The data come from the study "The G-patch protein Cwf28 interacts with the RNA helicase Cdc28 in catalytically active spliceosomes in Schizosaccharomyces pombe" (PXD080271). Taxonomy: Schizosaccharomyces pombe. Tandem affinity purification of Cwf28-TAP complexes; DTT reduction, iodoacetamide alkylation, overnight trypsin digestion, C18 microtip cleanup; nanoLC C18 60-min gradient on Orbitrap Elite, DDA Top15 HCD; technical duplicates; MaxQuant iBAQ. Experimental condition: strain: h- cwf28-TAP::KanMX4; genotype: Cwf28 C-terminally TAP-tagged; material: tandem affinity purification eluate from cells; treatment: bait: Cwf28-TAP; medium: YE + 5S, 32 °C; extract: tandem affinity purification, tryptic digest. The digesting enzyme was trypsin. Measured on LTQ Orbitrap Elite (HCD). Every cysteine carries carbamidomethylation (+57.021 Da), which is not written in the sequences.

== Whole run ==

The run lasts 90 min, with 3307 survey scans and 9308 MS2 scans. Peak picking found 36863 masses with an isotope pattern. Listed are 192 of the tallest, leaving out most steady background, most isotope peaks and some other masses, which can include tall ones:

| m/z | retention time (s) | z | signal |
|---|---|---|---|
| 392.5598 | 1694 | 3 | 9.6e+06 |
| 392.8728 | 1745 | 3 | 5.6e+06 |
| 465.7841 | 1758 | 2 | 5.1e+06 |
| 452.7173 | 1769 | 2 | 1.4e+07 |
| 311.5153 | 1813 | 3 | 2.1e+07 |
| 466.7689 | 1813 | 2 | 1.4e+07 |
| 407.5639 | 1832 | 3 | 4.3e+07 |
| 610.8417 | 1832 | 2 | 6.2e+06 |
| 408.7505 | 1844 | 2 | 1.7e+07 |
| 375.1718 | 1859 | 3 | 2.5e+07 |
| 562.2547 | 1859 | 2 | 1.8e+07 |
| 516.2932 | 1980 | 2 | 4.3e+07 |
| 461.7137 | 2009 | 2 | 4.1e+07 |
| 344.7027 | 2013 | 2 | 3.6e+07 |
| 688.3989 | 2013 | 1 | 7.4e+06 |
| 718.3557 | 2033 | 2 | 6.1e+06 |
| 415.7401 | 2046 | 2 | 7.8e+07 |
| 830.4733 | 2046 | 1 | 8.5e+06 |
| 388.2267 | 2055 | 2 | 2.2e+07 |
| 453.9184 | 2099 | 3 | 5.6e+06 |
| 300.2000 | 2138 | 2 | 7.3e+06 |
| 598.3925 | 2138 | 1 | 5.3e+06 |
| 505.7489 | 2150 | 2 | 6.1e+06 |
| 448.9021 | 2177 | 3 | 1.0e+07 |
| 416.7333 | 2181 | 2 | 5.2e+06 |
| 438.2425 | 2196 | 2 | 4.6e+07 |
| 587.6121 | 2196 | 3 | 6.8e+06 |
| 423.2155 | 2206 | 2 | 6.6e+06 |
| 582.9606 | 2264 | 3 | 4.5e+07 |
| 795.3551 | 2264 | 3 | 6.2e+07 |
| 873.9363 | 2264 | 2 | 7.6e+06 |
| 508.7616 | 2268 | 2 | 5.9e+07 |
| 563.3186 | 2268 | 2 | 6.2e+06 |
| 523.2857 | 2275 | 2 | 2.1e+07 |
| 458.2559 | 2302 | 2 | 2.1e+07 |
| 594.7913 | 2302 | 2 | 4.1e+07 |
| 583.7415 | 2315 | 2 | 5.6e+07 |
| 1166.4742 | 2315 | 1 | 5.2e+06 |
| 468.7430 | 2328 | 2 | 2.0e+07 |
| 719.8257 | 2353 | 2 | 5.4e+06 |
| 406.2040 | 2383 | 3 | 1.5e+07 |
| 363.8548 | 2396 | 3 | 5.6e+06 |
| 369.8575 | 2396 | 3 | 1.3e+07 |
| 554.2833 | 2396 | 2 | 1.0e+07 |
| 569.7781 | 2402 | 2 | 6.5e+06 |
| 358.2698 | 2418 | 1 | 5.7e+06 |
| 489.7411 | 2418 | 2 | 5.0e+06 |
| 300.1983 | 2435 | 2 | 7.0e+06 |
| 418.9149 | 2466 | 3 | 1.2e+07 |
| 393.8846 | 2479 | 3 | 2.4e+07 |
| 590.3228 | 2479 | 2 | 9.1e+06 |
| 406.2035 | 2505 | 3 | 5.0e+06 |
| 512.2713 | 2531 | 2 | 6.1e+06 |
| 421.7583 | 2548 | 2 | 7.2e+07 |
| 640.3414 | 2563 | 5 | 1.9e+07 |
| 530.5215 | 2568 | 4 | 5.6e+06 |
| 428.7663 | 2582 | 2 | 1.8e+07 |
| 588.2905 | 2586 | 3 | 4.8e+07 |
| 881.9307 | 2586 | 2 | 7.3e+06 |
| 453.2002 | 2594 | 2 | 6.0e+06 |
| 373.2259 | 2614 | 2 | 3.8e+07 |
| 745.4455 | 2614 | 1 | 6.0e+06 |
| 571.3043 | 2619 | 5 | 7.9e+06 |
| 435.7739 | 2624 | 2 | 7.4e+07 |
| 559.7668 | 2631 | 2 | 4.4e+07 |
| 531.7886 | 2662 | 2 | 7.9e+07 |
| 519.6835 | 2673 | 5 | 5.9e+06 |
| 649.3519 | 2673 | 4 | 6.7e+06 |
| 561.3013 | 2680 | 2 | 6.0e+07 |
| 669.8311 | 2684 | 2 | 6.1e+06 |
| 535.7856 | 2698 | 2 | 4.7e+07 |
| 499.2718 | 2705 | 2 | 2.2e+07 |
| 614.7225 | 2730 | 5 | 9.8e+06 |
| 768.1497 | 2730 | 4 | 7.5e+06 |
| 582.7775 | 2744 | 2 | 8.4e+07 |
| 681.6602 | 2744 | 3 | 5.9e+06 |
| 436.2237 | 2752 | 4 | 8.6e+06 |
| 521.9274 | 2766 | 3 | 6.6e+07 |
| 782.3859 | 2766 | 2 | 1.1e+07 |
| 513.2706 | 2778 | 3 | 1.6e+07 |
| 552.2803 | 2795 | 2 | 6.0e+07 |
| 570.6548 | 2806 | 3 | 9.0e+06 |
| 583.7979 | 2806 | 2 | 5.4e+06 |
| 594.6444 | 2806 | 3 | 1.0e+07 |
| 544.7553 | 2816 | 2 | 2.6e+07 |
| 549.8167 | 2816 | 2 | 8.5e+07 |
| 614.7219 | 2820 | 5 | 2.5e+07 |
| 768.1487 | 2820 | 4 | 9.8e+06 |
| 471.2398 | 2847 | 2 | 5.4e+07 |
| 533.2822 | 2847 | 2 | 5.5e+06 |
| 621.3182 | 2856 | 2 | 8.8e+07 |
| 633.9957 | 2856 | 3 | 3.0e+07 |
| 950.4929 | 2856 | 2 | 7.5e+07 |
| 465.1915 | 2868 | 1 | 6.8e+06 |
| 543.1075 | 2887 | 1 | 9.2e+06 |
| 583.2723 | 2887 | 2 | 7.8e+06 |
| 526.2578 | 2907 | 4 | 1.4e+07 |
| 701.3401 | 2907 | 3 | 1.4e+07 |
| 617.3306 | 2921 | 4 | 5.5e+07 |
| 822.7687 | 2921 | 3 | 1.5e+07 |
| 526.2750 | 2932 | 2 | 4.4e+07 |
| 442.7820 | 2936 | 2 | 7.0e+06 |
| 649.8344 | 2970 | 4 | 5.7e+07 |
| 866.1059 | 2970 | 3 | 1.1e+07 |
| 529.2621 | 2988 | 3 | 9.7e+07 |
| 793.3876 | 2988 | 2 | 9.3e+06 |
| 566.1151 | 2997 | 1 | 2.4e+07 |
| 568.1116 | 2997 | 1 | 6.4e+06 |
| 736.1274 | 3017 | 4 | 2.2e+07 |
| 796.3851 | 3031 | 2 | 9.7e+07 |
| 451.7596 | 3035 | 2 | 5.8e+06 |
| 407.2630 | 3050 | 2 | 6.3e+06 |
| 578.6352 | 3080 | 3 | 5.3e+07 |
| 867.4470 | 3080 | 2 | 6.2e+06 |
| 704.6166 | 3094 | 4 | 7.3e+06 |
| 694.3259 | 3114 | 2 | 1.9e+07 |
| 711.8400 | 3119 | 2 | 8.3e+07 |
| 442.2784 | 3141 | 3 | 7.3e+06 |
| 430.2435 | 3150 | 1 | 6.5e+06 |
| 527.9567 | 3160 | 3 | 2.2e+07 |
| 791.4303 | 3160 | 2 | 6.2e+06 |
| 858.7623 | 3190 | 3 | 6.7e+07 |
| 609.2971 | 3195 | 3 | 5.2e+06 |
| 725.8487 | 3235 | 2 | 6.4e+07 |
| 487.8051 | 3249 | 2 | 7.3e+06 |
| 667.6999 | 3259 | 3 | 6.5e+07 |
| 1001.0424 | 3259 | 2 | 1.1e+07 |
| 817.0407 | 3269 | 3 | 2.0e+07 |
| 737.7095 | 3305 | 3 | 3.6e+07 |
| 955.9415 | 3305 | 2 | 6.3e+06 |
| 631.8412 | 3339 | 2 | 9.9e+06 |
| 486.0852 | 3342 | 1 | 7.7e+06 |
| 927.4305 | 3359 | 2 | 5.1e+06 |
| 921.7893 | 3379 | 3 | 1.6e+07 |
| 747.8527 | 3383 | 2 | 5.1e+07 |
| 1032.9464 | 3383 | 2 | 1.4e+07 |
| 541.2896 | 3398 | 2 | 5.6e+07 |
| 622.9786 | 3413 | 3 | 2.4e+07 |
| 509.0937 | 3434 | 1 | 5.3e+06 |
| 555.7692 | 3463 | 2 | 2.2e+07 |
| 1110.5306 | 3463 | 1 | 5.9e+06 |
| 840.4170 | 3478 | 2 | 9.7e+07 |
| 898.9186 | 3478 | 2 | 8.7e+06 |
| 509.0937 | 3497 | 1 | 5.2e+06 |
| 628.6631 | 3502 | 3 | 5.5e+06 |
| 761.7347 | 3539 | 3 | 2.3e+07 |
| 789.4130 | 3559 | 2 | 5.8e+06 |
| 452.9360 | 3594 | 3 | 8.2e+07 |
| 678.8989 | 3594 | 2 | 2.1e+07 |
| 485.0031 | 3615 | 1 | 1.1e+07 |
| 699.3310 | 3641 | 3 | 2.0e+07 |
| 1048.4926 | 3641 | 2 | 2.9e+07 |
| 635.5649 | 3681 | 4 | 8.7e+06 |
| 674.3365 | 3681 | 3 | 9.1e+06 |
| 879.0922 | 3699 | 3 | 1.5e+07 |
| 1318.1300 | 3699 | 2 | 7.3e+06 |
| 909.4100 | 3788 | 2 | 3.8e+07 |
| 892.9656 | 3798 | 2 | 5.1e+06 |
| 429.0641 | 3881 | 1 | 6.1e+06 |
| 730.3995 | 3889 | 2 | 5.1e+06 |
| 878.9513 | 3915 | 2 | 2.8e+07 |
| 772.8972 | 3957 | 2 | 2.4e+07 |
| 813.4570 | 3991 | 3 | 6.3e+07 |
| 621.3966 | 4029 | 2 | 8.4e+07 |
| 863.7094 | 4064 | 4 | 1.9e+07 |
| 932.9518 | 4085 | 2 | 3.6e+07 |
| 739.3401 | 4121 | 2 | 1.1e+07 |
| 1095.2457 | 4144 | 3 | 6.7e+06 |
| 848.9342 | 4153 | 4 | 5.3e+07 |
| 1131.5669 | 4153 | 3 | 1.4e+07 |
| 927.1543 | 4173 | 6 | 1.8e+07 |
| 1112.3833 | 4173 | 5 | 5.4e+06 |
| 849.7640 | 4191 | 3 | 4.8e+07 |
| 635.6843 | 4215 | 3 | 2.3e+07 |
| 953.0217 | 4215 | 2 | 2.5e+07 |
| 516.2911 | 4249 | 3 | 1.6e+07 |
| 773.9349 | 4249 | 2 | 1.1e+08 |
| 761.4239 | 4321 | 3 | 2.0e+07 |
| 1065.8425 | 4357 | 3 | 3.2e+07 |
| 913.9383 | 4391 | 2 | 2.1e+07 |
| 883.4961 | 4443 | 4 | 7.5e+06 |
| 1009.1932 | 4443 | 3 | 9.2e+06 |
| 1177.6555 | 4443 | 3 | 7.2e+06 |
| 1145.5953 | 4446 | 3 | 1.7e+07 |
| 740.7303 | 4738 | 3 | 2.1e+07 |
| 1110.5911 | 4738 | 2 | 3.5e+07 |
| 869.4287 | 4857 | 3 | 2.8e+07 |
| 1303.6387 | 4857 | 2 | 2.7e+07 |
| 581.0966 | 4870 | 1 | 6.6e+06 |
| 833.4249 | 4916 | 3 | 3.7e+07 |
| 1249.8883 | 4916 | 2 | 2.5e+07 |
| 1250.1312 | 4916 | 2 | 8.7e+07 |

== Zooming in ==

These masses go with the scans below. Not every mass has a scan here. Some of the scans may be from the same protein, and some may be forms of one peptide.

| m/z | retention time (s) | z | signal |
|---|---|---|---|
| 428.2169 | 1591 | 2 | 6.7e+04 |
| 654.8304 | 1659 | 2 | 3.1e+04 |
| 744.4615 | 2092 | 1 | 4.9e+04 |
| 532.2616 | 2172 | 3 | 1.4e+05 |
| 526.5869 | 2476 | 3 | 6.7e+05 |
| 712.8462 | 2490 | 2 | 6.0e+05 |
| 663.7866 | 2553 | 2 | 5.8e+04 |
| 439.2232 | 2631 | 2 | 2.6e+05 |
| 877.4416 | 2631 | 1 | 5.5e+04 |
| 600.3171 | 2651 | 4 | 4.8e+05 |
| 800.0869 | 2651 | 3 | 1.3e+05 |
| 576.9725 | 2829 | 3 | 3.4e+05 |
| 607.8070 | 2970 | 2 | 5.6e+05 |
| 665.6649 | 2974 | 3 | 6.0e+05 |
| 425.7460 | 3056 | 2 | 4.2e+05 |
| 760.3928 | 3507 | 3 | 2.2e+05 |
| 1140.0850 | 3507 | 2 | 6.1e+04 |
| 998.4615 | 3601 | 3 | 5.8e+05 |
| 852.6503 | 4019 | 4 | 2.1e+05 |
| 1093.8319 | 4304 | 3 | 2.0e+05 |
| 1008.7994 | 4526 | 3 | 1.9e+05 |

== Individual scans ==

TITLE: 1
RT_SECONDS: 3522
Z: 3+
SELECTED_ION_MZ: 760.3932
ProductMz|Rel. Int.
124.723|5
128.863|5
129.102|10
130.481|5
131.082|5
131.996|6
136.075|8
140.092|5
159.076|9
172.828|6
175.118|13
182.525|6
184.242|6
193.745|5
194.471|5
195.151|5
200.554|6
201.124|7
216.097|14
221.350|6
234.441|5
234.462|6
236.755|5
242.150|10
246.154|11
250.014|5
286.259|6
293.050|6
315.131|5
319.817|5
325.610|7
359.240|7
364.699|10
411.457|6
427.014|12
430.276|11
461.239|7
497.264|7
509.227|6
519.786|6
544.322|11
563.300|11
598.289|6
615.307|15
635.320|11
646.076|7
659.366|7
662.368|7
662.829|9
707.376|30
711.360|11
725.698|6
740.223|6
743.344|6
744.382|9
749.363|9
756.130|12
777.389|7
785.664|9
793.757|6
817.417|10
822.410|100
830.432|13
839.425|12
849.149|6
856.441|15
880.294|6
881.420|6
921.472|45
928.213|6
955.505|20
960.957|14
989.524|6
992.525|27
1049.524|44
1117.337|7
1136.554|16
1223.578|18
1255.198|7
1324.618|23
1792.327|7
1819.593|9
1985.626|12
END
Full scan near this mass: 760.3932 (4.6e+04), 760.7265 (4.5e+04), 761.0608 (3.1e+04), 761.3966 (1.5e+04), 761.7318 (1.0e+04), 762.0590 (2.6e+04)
Candidates, best first:
- SAGNTLALQVTSSGAVDYNAIAR | 0.99
Fragment matches: 175.12 y1, 246.15 y2, 359.24 y3, 430.28 y4, 544.32 y5, 707.38 y6, 822.41 y7, 921.47 y8, 461.24 y8^2, 992.53 y9, 1049.52 y10, 1136.55 y11, 1223.58 y12, 1324.62 y13, 662.83 y13^2, 159.08 b2, 216.10 b3, 615.31 b7, 856.44 b9, 955.51 b10, 598.29 b7-NH3, 711.36 b8-NH3, 839.43 b9-NH3, 131.08 a2, 201.12 VT internal, 242.15 LQ internal, 136.08 immonium Y

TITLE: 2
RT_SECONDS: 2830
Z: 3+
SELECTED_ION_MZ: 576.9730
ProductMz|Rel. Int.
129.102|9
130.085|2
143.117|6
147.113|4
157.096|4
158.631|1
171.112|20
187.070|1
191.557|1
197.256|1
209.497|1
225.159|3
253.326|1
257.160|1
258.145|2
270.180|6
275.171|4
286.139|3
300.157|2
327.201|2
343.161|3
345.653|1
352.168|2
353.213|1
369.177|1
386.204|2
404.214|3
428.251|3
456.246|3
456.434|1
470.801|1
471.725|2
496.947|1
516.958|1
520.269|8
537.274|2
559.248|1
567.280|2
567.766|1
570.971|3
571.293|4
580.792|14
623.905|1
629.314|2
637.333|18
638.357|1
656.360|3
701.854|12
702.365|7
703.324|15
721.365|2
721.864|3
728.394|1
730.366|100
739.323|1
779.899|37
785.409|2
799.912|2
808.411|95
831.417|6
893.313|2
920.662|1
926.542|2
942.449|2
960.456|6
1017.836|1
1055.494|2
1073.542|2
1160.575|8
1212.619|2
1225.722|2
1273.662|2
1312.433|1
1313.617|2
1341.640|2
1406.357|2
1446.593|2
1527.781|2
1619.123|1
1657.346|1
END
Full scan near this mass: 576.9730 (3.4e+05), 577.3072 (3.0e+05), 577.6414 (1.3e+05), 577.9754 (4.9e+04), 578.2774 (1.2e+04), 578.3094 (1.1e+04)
Candidates, best first:
- LGVGEISLEKPSDEQK | 0.99
Fragment matches: 147.11 y1, 275.17 y2, 404.21 y3, 703.32 y6, 352.17 y6^2, 831.42 y7, 960.46 y8, 1073.54 y9, 537.27 y9^2, 1160.58 y10, 580.79 y10^2, 1273.66 y11, 637.33 y11^2, 701.85 y12^2, 730.37 y13^2, 779.90 y14^2, 520.27 y14^3, 808.41 y15^2, 171.11 b2, 270.18 b3, 327.20 b4, 456.25 b5, 656.36 b7, 129.10 y1-H2O, 130.09 y1-NH3, 257.16 y2-H2O, 258.15 y2-NH3, 386.20 y3-H2O, 343.16 y6-H2O^2, 942.45 y8-H2O, 471.73 y8-H2O^2, 721.37 y13-H2O^2, 143.12 a2, 428.25 a5, 570.97 p-H2O^3, 571.29 p-NH3^3, 157.10 GV internal, 187.07 GE internal, 286.14 VGE internal, 300.16 GEI internal, 721.86 y13-H2O^2 isotope

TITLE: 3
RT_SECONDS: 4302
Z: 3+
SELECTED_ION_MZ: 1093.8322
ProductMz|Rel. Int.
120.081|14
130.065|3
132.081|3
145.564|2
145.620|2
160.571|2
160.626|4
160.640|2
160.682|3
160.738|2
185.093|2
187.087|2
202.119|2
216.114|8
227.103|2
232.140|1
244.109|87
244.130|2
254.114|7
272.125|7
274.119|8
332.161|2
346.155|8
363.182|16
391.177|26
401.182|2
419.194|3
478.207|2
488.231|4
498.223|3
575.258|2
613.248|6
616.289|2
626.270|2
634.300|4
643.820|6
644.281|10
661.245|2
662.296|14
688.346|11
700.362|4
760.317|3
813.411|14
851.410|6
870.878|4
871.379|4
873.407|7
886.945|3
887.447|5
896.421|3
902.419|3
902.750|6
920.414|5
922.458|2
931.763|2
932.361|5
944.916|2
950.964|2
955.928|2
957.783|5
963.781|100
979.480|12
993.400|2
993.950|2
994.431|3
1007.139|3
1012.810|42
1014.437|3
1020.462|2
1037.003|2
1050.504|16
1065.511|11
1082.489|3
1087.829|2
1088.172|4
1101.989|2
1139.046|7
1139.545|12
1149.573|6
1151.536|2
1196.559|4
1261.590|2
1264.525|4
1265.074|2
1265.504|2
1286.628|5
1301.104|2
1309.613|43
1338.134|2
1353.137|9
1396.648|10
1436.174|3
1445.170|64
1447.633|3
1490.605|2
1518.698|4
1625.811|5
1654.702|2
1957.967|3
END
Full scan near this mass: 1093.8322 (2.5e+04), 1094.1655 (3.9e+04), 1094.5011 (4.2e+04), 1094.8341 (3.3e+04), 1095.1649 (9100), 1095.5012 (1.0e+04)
Candidates, best first:
- GWFPSSPEDFGDGGAFPEIHVAQYPLDMGR | 0.99
Fragment matches: 232.14 y2, 363.18 y3, 478.21 y4, 688.35 y6, 851.41 y7, 979.48 y8, 1050.50 y9, 1149.57 y10, 1286.63 y11, 643.82 y11^2, 700.36 y12^2, 1625.81 y14, 813.41 y14^2, 886.95 y15^2, 922.46 y16^2, 950.96 y17^2, 1957.97 y18, 1037.00 y19^2, 1065.51 y20^2, 1139.05 y21^2, 1196.56 y22^2, 1309.61 y24^2, 1353.14 y25^2, 1396.65 y26^2, 1445.17 y27^2, 963.78 y27^3, 1518.70 y28^2, 244.11 b2, 391.18 b3, 488.23 b4, 575.26 b5, 662.30 b6, 1654.70 b16, 346.16 y3-NH3, 1301.10 y24-NH3^2, 1436.17 y27-H2O^2, 644.28 b6-H2O, 216.11 a2, 634.30 a6, 1087.83 p-H2O^3, 1088.17 p-NH3^3, 185.09 PS internal, 227.10 PE internal, 254.11 PSS-H2O internal, 272.13 PSS internal, 332.16 FPS internal, 419.19 FPSS internal, 498.22 PSSPE internal, 613.25 PSSPED internal, 661.25 PEDFGD internal, 120.08 immonium F, 887.45 y15^2 isotope, 1139.55 y21^2 isotope

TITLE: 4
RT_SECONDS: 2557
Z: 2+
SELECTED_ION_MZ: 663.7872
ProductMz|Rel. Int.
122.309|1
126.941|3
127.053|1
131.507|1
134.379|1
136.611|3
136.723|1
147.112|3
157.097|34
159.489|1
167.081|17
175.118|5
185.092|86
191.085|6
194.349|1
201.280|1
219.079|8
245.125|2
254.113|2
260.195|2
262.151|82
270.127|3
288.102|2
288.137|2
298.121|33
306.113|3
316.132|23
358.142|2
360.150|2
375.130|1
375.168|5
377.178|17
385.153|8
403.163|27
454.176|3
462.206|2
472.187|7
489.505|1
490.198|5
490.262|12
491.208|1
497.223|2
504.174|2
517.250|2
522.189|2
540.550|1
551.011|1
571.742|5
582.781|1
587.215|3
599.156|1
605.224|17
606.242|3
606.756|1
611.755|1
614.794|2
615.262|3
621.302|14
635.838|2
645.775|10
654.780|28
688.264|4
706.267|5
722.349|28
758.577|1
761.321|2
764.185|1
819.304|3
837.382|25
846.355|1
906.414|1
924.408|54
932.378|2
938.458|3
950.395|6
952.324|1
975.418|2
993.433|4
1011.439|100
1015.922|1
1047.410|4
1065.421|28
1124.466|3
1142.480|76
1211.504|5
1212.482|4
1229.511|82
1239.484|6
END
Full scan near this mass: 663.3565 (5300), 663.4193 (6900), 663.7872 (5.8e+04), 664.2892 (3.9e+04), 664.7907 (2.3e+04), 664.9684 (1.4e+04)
Candidates, best first:
- PSMSSDTMIDSR | 0.99
Fragment matches: 175.12 y1, 262.15 y2, 377.18 y3, 490.26 y4, 621.30 y5, 722.35 y6, 837.38 y7, 924.41 y8, 1011.44 y9, 1142.48 y10, 571.74 y10^2, 1229.51 y11, 615.26 y11^2, 185.09 b2, 316.13 b3, 403.16 b4, 490.20 b5, 605.22 b6, 706.27 b7, 950.40 b9, 1065.42 b10, 245.13 y2-NH3, 360.15 y3-NH3, 993.43 y9-H2O, 497.22 y9-H2O^2, 1124.47 y10-H2O, 1211.50 y11-H2O, 1212.48 y11-NH3, 167.08 b2-H2O, 298.12 b3-H2O, 385.15 b4-H2O, 472.19 b5-H2O, 587.22 b6-H2O, 688.26 b7-H2O, 819.30 b8-H2O, 932.38 b9-H2O, 1047.41 b10-H2O, 157.10 a2, 288.14 a3, 375.17 a4, 654.78 p-H2O^2, 191.09 SM-CO internal, 219.08 SM internal, 288.10 SMS-H2O internal, 306.11 SMS internal

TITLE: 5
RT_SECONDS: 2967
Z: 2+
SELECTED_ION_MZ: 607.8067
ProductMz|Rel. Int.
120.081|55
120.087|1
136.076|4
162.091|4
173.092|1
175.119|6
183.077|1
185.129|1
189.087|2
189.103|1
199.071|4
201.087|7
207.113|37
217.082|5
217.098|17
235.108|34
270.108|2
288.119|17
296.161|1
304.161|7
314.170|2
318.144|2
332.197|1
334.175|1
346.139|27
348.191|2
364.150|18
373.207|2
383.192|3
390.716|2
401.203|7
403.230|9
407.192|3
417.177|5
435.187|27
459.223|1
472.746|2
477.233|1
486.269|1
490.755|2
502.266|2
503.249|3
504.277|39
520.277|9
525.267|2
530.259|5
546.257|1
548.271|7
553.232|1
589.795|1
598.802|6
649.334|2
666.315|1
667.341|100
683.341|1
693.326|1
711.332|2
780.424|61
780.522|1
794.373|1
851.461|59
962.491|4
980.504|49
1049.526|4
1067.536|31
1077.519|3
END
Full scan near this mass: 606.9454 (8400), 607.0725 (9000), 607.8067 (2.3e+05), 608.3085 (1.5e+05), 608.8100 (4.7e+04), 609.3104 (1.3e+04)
Candidates, best first:
- FSEALYTVER | 0.99
Fragment matches: 175.12 y1, 304.16 y2, 403.23 y3, 504.28 y4, 667.34 y5, 334.18 y5^2, 780.42 y6, 390.72 y6^2, 851.46 y7, 980.50 y8, 490.76 y8^2, 1067.54 y9, 235.11 b2, 364.15 b3, 435.19 b4, 548.27 b5, 711.33 b6, 486.27 y4-H2O, 649.33 y5-H2O, 962.49 y8-H2O, 1049.53 y9-H2O, 525.27 y9-H2O^2, 217.10 b2-H2O, 346.14 b3-H2O, 417.18 b4-H2O, 530.26 b5-H2O, 693.33 b6-H2O, 794.37 b7-H2O, 207.11 a2, 407.19 a4, 520.28 a5, 683.34 a6, 598.80 p-H2O^2, 173.09 EA-CO internal, 183.08 EA-H2O internal, 185.13 AL internal, 189.09 SE-CO internal, 199.07 SE-H2O internal, 201.09 EA internal, 217.08 SE internal, 270.11 SEA-H2O internal, 288.12 SEA internal, 296.16 EAL-H2O internal, 314.17 EAL internal, 348.19 ALY internal, 401.20 SEAL internal, 477.23 EALY internal, 120.08 immonium F, 136.08 immonium Y

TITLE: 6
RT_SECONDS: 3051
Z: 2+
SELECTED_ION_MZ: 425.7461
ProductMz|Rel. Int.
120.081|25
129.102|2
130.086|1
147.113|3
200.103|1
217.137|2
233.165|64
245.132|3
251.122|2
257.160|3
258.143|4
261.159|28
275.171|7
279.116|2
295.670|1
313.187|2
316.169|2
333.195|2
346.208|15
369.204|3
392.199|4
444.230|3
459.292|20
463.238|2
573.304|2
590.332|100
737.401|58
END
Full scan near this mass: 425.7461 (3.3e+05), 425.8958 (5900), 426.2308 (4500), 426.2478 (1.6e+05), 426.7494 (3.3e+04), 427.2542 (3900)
Candidates, best first:
- LFMLAQK | 0.99
Fragment matches: 147.11 y1, 275.17 y2, 346.21 y3, 459.29 y4, 590.33 y5, 295.67 y5^2, 737.40 y6, 369.20 y6^2, 261.16 b2, 392.20 b3, 129.10 y1-H2O, 130.09 y1-NH3, 257.16 y2-H2O, 258.14 y2-NH3, 573.30 y5-NH3, 233.17 a2, 200.10 AQ internal, 217.14 ML-CO internal, 245.13 ML internal, 251.12 FM-CO internal, 279.12 FM internal, 313.19 LAQ internal, 316.17 MLA internal, 444.23 MLAQ internal, 463.24 FMLA internal, 120.08 immonium F

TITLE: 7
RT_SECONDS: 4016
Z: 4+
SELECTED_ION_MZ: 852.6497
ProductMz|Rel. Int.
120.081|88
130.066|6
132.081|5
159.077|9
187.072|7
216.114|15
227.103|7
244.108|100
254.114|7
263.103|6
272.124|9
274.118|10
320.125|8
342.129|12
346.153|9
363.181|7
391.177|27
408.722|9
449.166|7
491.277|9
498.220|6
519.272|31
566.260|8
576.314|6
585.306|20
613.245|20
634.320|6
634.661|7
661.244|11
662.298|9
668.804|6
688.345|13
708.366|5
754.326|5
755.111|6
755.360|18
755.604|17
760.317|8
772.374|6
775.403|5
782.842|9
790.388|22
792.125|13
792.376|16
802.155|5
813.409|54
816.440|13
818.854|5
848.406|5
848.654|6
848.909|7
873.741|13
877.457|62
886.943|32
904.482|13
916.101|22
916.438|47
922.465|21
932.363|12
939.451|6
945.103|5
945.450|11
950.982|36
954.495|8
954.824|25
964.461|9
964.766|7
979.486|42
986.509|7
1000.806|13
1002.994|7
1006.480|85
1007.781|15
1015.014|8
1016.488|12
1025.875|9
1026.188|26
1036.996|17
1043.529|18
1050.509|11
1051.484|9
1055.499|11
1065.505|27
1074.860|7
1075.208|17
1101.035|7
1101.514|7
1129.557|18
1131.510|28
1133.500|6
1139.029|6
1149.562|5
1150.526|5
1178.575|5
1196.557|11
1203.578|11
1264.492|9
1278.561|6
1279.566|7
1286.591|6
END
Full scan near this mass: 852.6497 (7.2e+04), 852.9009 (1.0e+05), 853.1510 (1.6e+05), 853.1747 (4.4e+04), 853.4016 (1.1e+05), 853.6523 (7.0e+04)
Candidates, best first: none found

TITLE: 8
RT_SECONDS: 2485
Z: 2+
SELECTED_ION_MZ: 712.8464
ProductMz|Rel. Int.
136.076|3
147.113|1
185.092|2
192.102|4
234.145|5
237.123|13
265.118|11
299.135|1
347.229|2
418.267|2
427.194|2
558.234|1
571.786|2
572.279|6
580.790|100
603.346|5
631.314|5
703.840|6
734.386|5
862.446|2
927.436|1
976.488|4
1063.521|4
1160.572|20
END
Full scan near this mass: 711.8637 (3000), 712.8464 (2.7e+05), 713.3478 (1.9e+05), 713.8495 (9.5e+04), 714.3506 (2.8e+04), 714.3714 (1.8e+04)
Candidates, best first:
- YTPSNQMGQALSK | 0.99
Fragment matches: 147.11 y1, 234.15 y2, 347.23 y3, 418.27 y4, 603.35 y6, 734.39 y7, 862.45 y8, 976.49 y9, 1063.52 y10, 1160.57 y11, 580.79 y11^2, 631.31 y12^2, 265.12 b2, 571.79 y11-H2O^2, 572.28 y11-NH3^2, 237.12 a2, 703.84 p-H2O^2, 185.09 PS internal, 299.14 PSN internal, 427.19 PSNQ internal, 558.23 PSNQM internal, 136.08 immonium Y

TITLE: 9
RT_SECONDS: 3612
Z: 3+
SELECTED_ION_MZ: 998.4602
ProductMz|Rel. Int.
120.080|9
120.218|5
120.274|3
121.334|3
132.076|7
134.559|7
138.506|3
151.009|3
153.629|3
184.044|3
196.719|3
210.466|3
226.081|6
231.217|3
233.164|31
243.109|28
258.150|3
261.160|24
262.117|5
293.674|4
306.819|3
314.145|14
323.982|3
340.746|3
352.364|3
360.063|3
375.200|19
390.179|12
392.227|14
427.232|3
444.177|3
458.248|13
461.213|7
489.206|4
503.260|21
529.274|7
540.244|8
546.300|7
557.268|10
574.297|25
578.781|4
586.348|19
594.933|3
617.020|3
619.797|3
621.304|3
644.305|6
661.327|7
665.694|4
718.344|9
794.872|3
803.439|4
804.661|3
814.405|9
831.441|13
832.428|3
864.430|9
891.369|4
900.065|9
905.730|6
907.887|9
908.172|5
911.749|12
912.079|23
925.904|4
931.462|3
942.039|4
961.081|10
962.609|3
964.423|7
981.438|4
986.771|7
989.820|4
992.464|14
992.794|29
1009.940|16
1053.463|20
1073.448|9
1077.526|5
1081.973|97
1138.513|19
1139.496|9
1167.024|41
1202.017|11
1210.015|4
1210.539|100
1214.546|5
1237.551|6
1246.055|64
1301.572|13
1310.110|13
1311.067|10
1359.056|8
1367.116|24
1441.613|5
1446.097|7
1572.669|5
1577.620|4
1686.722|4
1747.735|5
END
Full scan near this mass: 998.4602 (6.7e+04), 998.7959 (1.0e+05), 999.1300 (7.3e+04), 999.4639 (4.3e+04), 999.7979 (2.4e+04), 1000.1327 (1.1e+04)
Candidates, best first:
- LFNQASGLGSGFQDEDSYNVYDKPWR | 0.99
Fragment matches: 458.25 y3, 586.35 y4, 293.67 y4^2, 864.43 y6, 1686.72 y13, 907.89 y14^2, 981.44 y15^2, 1009.94 y16^2, 1053.46 y17^2, 1081.97 y18^2, 1138.51 y19^2, 1167.02 y20^2, 1210.54 y21^2, 1246.06 y22^2, 1310.11 y23^2, 1367.12 y24^2, 261.16 b2, 375.20 b3, 503.26 b4, 574.30 b5, 661.33 b6, 718.34 b7, 831.44 b8, 1073.45 y18-NH3^2, 1202.02 y21-NH3^2, 1237.55 y22-NH3^2, 1301.57 y23-NH3^2, 557.27 b5-NH3, 644.31 b6-NH3, 814.41 b8-NH3, 233.16 a2, 546.30 a5, 803.44 a8, 992.46 p-H2O^3, 992.79 p-NH3^3, 243.11 NQ internal, 262.12 FN internal, 314.15 NQA internal, 461.21 FNQA internal, 540.24 YNVY internal, 120.08 immonium F

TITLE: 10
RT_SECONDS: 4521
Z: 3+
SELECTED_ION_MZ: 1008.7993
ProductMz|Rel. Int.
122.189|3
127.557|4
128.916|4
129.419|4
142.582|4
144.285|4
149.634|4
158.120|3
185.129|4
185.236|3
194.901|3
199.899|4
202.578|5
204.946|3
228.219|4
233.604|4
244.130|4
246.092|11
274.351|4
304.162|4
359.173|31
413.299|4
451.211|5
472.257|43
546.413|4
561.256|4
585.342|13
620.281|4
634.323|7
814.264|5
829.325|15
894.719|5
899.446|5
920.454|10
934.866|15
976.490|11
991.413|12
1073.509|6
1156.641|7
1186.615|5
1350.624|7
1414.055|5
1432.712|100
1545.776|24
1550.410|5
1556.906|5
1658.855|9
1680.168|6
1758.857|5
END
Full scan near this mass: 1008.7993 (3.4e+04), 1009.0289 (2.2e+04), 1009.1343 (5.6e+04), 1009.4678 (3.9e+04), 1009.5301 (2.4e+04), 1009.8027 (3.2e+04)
Candidates, best first:
- ALLSEELSSILPNPDFDDEEEDYVER | 0.60
Fragment matches: 304.16 y2, 829.33 y13^2, 934.87 y15^2, 991.41 y16^2, 185.13 b2, 1156.64 b11

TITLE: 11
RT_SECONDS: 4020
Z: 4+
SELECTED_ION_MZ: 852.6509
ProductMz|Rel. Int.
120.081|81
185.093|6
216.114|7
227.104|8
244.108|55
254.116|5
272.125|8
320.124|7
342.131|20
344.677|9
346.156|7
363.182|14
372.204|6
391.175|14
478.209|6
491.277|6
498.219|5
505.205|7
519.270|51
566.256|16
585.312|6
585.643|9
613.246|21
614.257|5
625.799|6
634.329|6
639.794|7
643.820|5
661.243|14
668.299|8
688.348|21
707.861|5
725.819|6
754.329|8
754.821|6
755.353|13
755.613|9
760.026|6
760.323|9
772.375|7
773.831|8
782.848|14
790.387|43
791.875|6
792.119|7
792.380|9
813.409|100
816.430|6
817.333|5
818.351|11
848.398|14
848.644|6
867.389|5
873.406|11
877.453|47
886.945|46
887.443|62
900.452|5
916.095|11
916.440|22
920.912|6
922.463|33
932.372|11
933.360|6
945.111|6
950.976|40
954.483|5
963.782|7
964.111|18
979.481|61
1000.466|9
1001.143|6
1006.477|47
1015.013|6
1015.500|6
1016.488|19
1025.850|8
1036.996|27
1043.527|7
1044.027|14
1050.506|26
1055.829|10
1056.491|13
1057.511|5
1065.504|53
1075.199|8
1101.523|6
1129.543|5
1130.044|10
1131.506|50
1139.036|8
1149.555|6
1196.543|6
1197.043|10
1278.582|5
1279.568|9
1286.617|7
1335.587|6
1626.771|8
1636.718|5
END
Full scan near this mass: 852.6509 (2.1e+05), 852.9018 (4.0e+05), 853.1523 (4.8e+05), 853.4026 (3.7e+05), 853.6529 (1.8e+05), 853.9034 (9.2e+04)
Against scan 3, the neutral mass is about 128.10 Da heavier. The peaks in common include scan 3's y15^2, y16^2, y17^2, y19^2, y20^2, y21^2, y22^2 and y27^3. Moved by the same mass: scan 3's b2 to 372.20 (b3 here), b3 to 519.27 (b4 here), b6 to 790.39 (b7 here).
Candidates, best first:
- KGWFPSSPEDFGDGGAFPEIHVAQYPLDMGR | 0.99
Fragment matches: 363.18 y3, 478.21 y4, 688.35 y6, 344.68 y6^2, 979.48 y8, 1050.51 y9, 1149.56 y10, 1286.62 y11, 643.82 y11^2, 813.41 y14^2, 886.95 y15^2, 922.46 y16^2, 950.98 y17^2, 634.33 y17^3, 1037.00 y19^2, 1065.50 y20^2, 1139.04 y21^2, 1196.54 y22^2, 873.41 y24^3, 963.78 y27^3, 372.20 b3, 519.27 b4, 790.39 b7, 887.44 b8, 1016.49 b9, 1131.51 b10, 566.26 b10^2, 1278.58 b11, 639.79 b11^2, 1335.59 b12, 668.30 b12^2, 725.82 b13^2, 754.33 b14^2, 782.85 b15^2, 818.35 b16^2, 346.16 y3-NH3, 1056.49 y20-H2O^2, 1130.04 y21-H2O^2, 772.38 b7-H2O, 773.83 b15-H2O^2, 491.28 a4, 848.40 p-NH3^4, 185.09 PS internal, 216.11 GW-CO internal, 227.10 PE internal, 244.11 GW internal, 254.12 PSS-H2O internal, 272.13 PSS internal, 320.12 DFG internal, 342.13 PED internal, 391.18 GWF internal, 498.22 PSSPE internal, 613.25 PSSPED internal, 661.24 PEDFGD internal, 120.08 immonium F, 848.64 p-NH3^4 isotope, 964.11 y27^3 isotope, 1197.04 y22^2 isotope

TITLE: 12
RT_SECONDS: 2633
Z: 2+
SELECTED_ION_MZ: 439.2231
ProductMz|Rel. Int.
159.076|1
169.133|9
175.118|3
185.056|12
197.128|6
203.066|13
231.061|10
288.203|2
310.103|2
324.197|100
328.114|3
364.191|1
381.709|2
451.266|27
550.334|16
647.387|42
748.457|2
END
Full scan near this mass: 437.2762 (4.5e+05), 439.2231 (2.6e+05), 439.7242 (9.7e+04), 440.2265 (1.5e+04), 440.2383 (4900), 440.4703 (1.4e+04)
Candidates, best first:
- DDPVYIR | 0.99
Fragment matches: 175.12 y1, 288.20 y2, 451.27 y3, 550.33 y4, 647.39 y5, 324.20 y5^2, 381.71 y6^2, 231.06 b2, 328.11 b3, 310.10 b3-H2O, 203.07 a2, 169.13 PV-CO internal, 197.13 PV internal

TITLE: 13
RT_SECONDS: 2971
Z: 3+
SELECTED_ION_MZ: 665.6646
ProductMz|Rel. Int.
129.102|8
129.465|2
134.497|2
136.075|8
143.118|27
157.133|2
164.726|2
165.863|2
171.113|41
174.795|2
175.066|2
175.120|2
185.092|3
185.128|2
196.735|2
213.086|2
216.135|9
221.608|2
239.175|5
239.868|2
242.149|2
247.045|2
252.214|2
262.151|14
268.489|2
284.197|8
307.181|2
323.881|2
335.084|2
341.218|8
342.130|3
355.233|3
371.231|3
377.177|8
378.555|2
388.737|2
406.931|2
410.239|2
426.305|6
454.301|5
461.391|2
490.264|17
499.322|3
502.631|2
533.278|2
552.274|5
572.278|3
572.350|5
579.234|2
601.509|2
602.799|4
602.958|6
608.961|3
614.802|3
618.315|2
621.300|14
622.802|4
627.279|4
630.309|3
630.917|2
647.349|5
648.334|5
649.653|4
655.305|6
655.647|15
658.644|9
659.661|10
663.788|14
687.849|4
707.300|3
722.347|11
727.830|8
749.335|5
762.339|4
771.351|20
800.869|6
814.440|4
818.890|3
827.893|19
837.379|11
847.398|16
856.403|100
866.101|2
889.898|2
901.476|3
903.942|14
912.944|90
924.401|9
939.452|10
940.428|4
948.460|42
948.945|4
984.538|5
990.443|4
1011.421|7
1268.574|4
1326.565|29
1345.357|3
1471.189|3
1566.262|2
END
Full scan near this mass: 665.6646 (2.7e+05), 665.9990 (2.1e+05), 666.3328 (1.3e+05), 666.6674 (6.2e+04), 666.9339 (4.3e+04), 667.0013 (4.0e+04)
Compared with scan 4, this peptide measures about 668.41 Da heavier. Recurring here: that scan's y1, y2, y3, y4, y5, y6, y7 and y8. Shifted by that mass: scan 4's b3 to 984.54 (b10 here).
Candidates, best first:
- VALGLSKPSMSSDTMIDSR | 0.99
Fragment matches: 175.12 y1, 262.15 y2, 377.18 y3, 490.26 y4, 621.30 y5, 722.35 y6, 837.38 y7, 924.40 y8, 1326.57 y12, 663.79 y12^2, 727.83 y13^2, 771.35 y14^2, 827.89 y15^2, 856.40 y16^2, 912.94 y17^2, 608.96 y17^3, 948.46 y18^2, 171.11 b2, 284.20 b3, 341.22 b4, 454.30 b5, 984.54 b10, 687.85 b14^2, 762.34 y14-H2O^2, 818.89 y15-H2O^2, 847.40 y16-H2O^2, 903.94 y17-H2O^2, 939.45 y18-H2O^2, 143.12 a2, 426.31 a5, 659.66 p-H2O^3, 157.13 AL-CO internal, 185.09 PS internal, 185.13 AL internal, 216.14 SK internal, 242.15 ALG internal, 355.23 ALGL internal, 371.23 LGLS internal

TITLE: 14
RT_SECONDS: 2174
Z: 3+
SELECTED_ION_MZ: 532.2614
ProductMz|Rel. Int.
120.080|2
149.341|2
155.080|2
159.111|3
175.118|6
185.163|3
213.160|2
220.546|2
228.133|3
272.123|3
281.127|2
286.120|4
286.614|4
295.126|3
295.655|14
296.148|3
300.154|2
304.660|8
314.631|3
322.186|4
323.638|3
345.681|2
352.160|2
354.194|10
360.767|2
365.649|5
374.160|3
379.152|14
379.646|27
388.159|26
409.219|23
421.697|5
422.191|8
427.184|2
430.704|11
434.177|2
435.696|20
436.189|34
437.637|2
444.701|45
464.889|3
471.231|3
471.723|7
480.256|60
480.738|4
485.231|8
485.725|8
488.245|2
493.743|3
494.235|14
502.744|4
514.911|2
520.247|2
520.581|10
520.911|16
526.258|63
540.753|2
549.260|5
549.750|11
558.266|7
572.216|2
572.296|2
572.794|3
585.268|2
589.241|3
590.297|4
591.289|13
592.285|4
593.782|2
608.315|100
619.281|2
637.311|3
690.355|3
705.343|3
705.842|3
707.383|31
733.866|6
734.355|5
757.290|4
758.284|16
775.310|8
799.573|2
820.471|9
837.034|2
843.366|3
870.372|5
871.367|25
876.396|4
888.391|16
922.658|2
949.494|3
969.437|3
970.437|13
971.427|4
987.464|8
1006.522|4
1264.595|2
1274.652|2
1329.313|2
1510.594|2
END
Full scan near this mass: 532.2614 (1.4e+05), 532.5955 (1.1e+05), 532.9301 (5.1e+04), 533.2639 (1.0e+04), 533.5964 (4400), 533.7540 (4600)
Candidates, best first:
- QGHEHGELVQASFR | 0.99
Fragment matches: 175.12 y1, 322.19 y2, 409.22 y3, 480.26 y4, 608.32 y5, 304.66 y5^2, 707.38 y6, 354.19 y6^2, 820.47 y7, 1006.52 y9, 572.30 y10^2, 705.34 y12^2, 733.87 y13^2, 589.24 b5, 295.13 b5^2, 323.64 b6^2, 775.31 b7, 388.16 b7^2, 888.39 b8, 444.70 b8^2, 987.46 b9, 494.24 b9^2, 558.27 b10^2, 593.78 b11^2, 590.30 y5-H2O, 591.29 y5-NH3, 295.66 y5-H2O^2, 296.15 y5-NH3^2, 690.36 y6-NH3, 345.68 y6-NH3^2, 434.18 b4-H2O, 572.22 b5-NH3, 286.12 b5-H2O^2, 286.61 b5-NH3^2, 314.63 b6-H2O^2, 757.29 b7-H2O, 758.28 b7-NH3, 379.15 b7-H2O^2, 379.65 b7-NH3^2, 870.37 b8-H2O, 871.37 b8-NH3, 435.70 b8-H2O^2, 436.19 b8-NH3^2, 970.44 b9-NH3, 485.23 b9-H2O^2, 485.73 b9-NH3^2, 549.26 b10-H2O^2, 549.75 b10-NH3^2, 585.27 b11-NH3^2, 526.26 p-H2O^3, 185.16 LV-CO internal, 213.16 LV internal, 228.13 VQ internal, 300.15 GEL internal, 120.08 immonium F, 705.84 y12^2 isotope

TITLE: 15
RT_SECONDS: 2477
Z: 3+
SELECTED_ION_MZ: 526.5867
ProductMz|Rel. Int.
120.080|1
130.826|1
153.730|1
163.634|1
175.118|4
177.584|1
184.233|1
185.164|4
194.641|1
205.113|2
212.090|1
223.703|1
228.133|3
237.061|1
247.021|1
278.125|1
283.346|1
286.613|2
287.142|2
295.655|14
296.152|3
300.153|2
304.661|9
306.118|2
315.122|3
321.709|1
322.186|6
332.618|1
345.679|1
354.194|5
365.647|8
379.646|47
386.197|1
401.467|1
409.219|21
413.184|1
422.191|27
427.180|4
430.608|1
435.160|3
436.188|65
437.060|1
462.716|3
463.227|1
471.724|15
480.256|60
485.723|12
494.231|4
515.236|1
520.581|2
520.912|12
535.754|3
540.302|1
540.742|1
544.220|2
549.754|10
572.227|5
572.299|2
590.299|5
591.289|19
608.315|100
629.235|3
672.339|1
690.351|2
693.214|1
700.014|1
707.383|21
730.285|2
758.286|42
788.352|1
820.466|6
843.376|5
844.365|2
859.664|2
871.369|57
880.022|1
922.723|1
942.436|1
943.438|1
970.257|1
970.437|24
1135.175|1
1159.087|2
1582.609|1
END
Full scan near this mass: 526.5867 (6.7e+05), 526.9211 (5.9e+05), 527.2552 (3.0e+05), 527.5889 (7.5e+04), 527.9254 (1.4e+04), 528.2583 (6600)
Against scan 14, the neutral mass is about 17.02 Da lighter. Recurring here: that scan's y3, y4, y5, y5^2, y6, y6^2, y7 and y10^2. Shifted by that mass, divided by the ion's charge: that scan's b5 to 572.23, b5^2 to 286.61, b6^2 to 315.12, b7 to 758.29, b7^2 to 379.65.
Candidates, best first:
- (pyro)-QGHEHGELVQASFR | 0.99
Fragment matches: 175.12 y1, 322.19 y2, 409.22 y3, 205.11 y3^2, 480.26 y4, 608.32 y5, 304.66 y5^2, 707.38 y6, 354.19 y6^2, 820.47 y7, 572.30 y10^2, 306.12 b3, 435.16 b4, 572.23 b5, 286.61 b5^2, 629.24 b6, 315.12 b6^2, 758.29 b7, 379.65 b7^2, 871.37 b8, 436.19 b8^2, 970.44 b9, 485.72 b9^2, 549.75 b10^2, 463.23 y4-NH3, 590.30 y5-H2O, 591.29 y5-NH3, 295.66 y5-H2O^2, 690.35 y6-NH3, 345.68 y6-NH3^2, 427.18 b8-H2O^2, 540.74 b10-H2O^2, 278.13 a3, 730.29 a7, 843.38 a8, 942.44 a9, 520.58 p-H2O^3, 520.91 p-NH3^3, 228.13 VQ internal, 300.15 GEL internal, 120.08 immonium F, 943.44 a9 isotope

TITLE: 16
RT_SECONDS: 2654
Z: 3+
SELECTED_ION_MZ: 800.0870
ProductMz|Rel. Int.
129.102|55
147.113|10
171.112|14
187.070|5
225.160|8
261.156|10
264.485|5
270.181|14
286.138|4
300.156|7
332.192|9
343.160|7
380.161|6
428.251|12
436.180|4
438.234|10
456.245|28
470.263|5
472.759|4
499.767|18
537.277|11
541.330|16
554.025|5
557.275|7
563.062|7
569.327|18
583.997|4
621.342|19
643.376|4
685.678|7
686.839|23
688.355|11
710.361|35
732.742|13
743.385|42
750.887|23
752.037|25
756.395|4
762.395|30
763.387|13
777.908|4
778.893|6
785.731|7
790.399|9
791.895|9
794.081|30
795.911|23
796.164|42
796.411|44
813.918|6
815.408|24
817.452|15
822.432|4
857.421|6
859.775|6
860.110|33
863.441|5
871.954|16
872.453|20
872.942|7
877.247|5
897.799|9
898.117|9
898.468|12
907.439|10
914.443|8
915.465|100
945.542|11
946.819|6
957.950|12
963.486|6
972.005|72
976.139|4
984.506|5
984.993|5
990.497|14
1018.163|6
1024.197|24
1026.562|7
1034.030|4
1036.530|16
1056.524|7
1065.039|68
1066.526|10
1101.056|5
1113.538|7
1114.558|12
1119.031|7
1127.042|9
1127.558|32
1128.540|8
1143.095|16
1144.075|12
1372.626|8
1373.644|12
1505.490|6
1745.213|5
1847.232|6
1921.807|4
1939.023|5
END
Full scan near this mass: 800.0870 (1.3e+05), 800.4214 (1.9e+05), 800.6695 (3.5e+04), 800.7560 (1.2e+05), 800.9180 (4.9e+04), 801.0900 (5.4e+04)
Against scan 2, this peptide measures about 669.34 Da heavier. Shared peaks include scan 2's b2, b3, b5 and y1. Shifted by that mass, divided by the ion's charge: that scan's y6^2 to 686.84 (y12^2 here), y9^2 to 871.95 (y15^2 here), y10^2 to 915.47 (y16^2 here), y11^2 to 972.01 (y17^2 here), y12^2 to 1036.53 (y18^2 here).
Candidates, best first:
- LGVGEISLEKPSDEQKQEVANK | 0.99
Fragment matches: 147.11 y1, 261.16 y2, 332.19 y3, 688.36 y6, 472.76 y8^2, 537.28 y9^2, 686.84 y12^2, 750.89 y13^2, 815.41 y14^2, 871.95 y15^2, 915.47 y16^2, 972.01 y17^2, 1036.53 y18^2, 1065.04 y19^2, 710.36 y19^3, 1114.56 y20^2, 743.39 y20^3, 1143.10 y21^2, 762.40 y21^3, 171.11 b2, 270.18 b3, 456.25 b5, 569.33 b6, 791.90 b15^2, 984.51 b18^2, 1034.03 b19^2, 129.10 y1-H2O, 1056.52 y9-NH3, 863.44 y15-NH3^2, 963.49 y17-NH3^2, 438.23 b5-H2O, 428.25 a5, 541.33 a6, 794.08 p-H2O^3, 286.14 VGE internal, 300.16 GEI internal, 343.16 GVGE internal, 872.45 y15^2 isotope

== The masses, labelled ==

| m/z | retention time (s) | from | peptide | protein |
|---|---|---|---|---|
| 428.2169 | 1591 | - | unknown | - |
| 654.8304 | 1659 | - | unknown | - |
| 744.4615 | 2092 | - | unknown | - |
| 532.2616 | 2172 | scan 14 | QGHEHGELVQASFR | prp45 |
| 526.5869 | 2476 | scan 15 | (pyro)-QGHEHGELVQASFR | prp45 |
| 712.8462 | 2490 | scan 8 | YTPSNQMGQALSK | prp45 |
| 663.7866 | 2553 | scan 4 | PSMSSDTMIDSR | prp45 |
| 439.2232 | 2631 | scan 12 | DDPVYIR | prp45 |
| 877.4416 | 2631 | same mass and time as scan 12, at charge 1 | DDPVYIR | prp45 |
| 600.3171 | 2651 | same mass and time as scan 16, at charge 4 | LGVGEISLEKPSDEQKQEVANK | prp45 |
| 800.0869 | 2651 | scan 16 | LGVGEISLEKPSDEQKQEVANK | prp45 |
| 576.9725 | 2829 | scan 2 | LGVGEISLEKPSDEQK | prp45 |
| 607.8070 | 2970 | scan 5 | FSEALYTVER | prp45 |
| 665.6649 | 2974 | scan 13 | VALGLSKPSMSSDTMIDSR | prp45 |
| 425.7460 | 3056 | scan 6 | LFMLAQK | prp45 |
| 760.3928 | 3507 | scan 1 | SAGNTLALQVTSSGAVDYNAIAR | prp45 |
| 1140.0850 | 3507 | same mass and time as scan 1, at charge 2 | SAGNTLALQVTSSGAVDYNAIAR | prp45 |
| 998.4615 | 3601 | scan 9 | LFNQASGLGSGFQDEDSYNVYDKPWR | prp45 |
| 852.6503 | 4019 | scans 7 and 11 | KGWFPSSPEDFGDGGAFPEIHVAQYPLDMGR | prp45 |
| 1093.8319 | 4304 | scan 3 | GWFPSSPEDFGDGGAFPEIHVAQYPLDMGR | prp45 |
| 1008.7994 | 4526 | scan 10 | ALLSEELSSILPNPDFDDEEEDYVER (uncertain) | prp45, if the peptide is right |

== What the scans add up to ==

- Scans 1, 2, 3, 4, 5, 6, 8, 9, 11, 12, 13, 14, 15 and 16: 13 peptides of Pre-mRNA-processing protein 45 (prp45, Q09882). These scans cover residues 50-80, 86-122, 131-152, 179-198, 291-300, 328-334 and 432-476 of its 557 residues. Scan 10 may belong here too.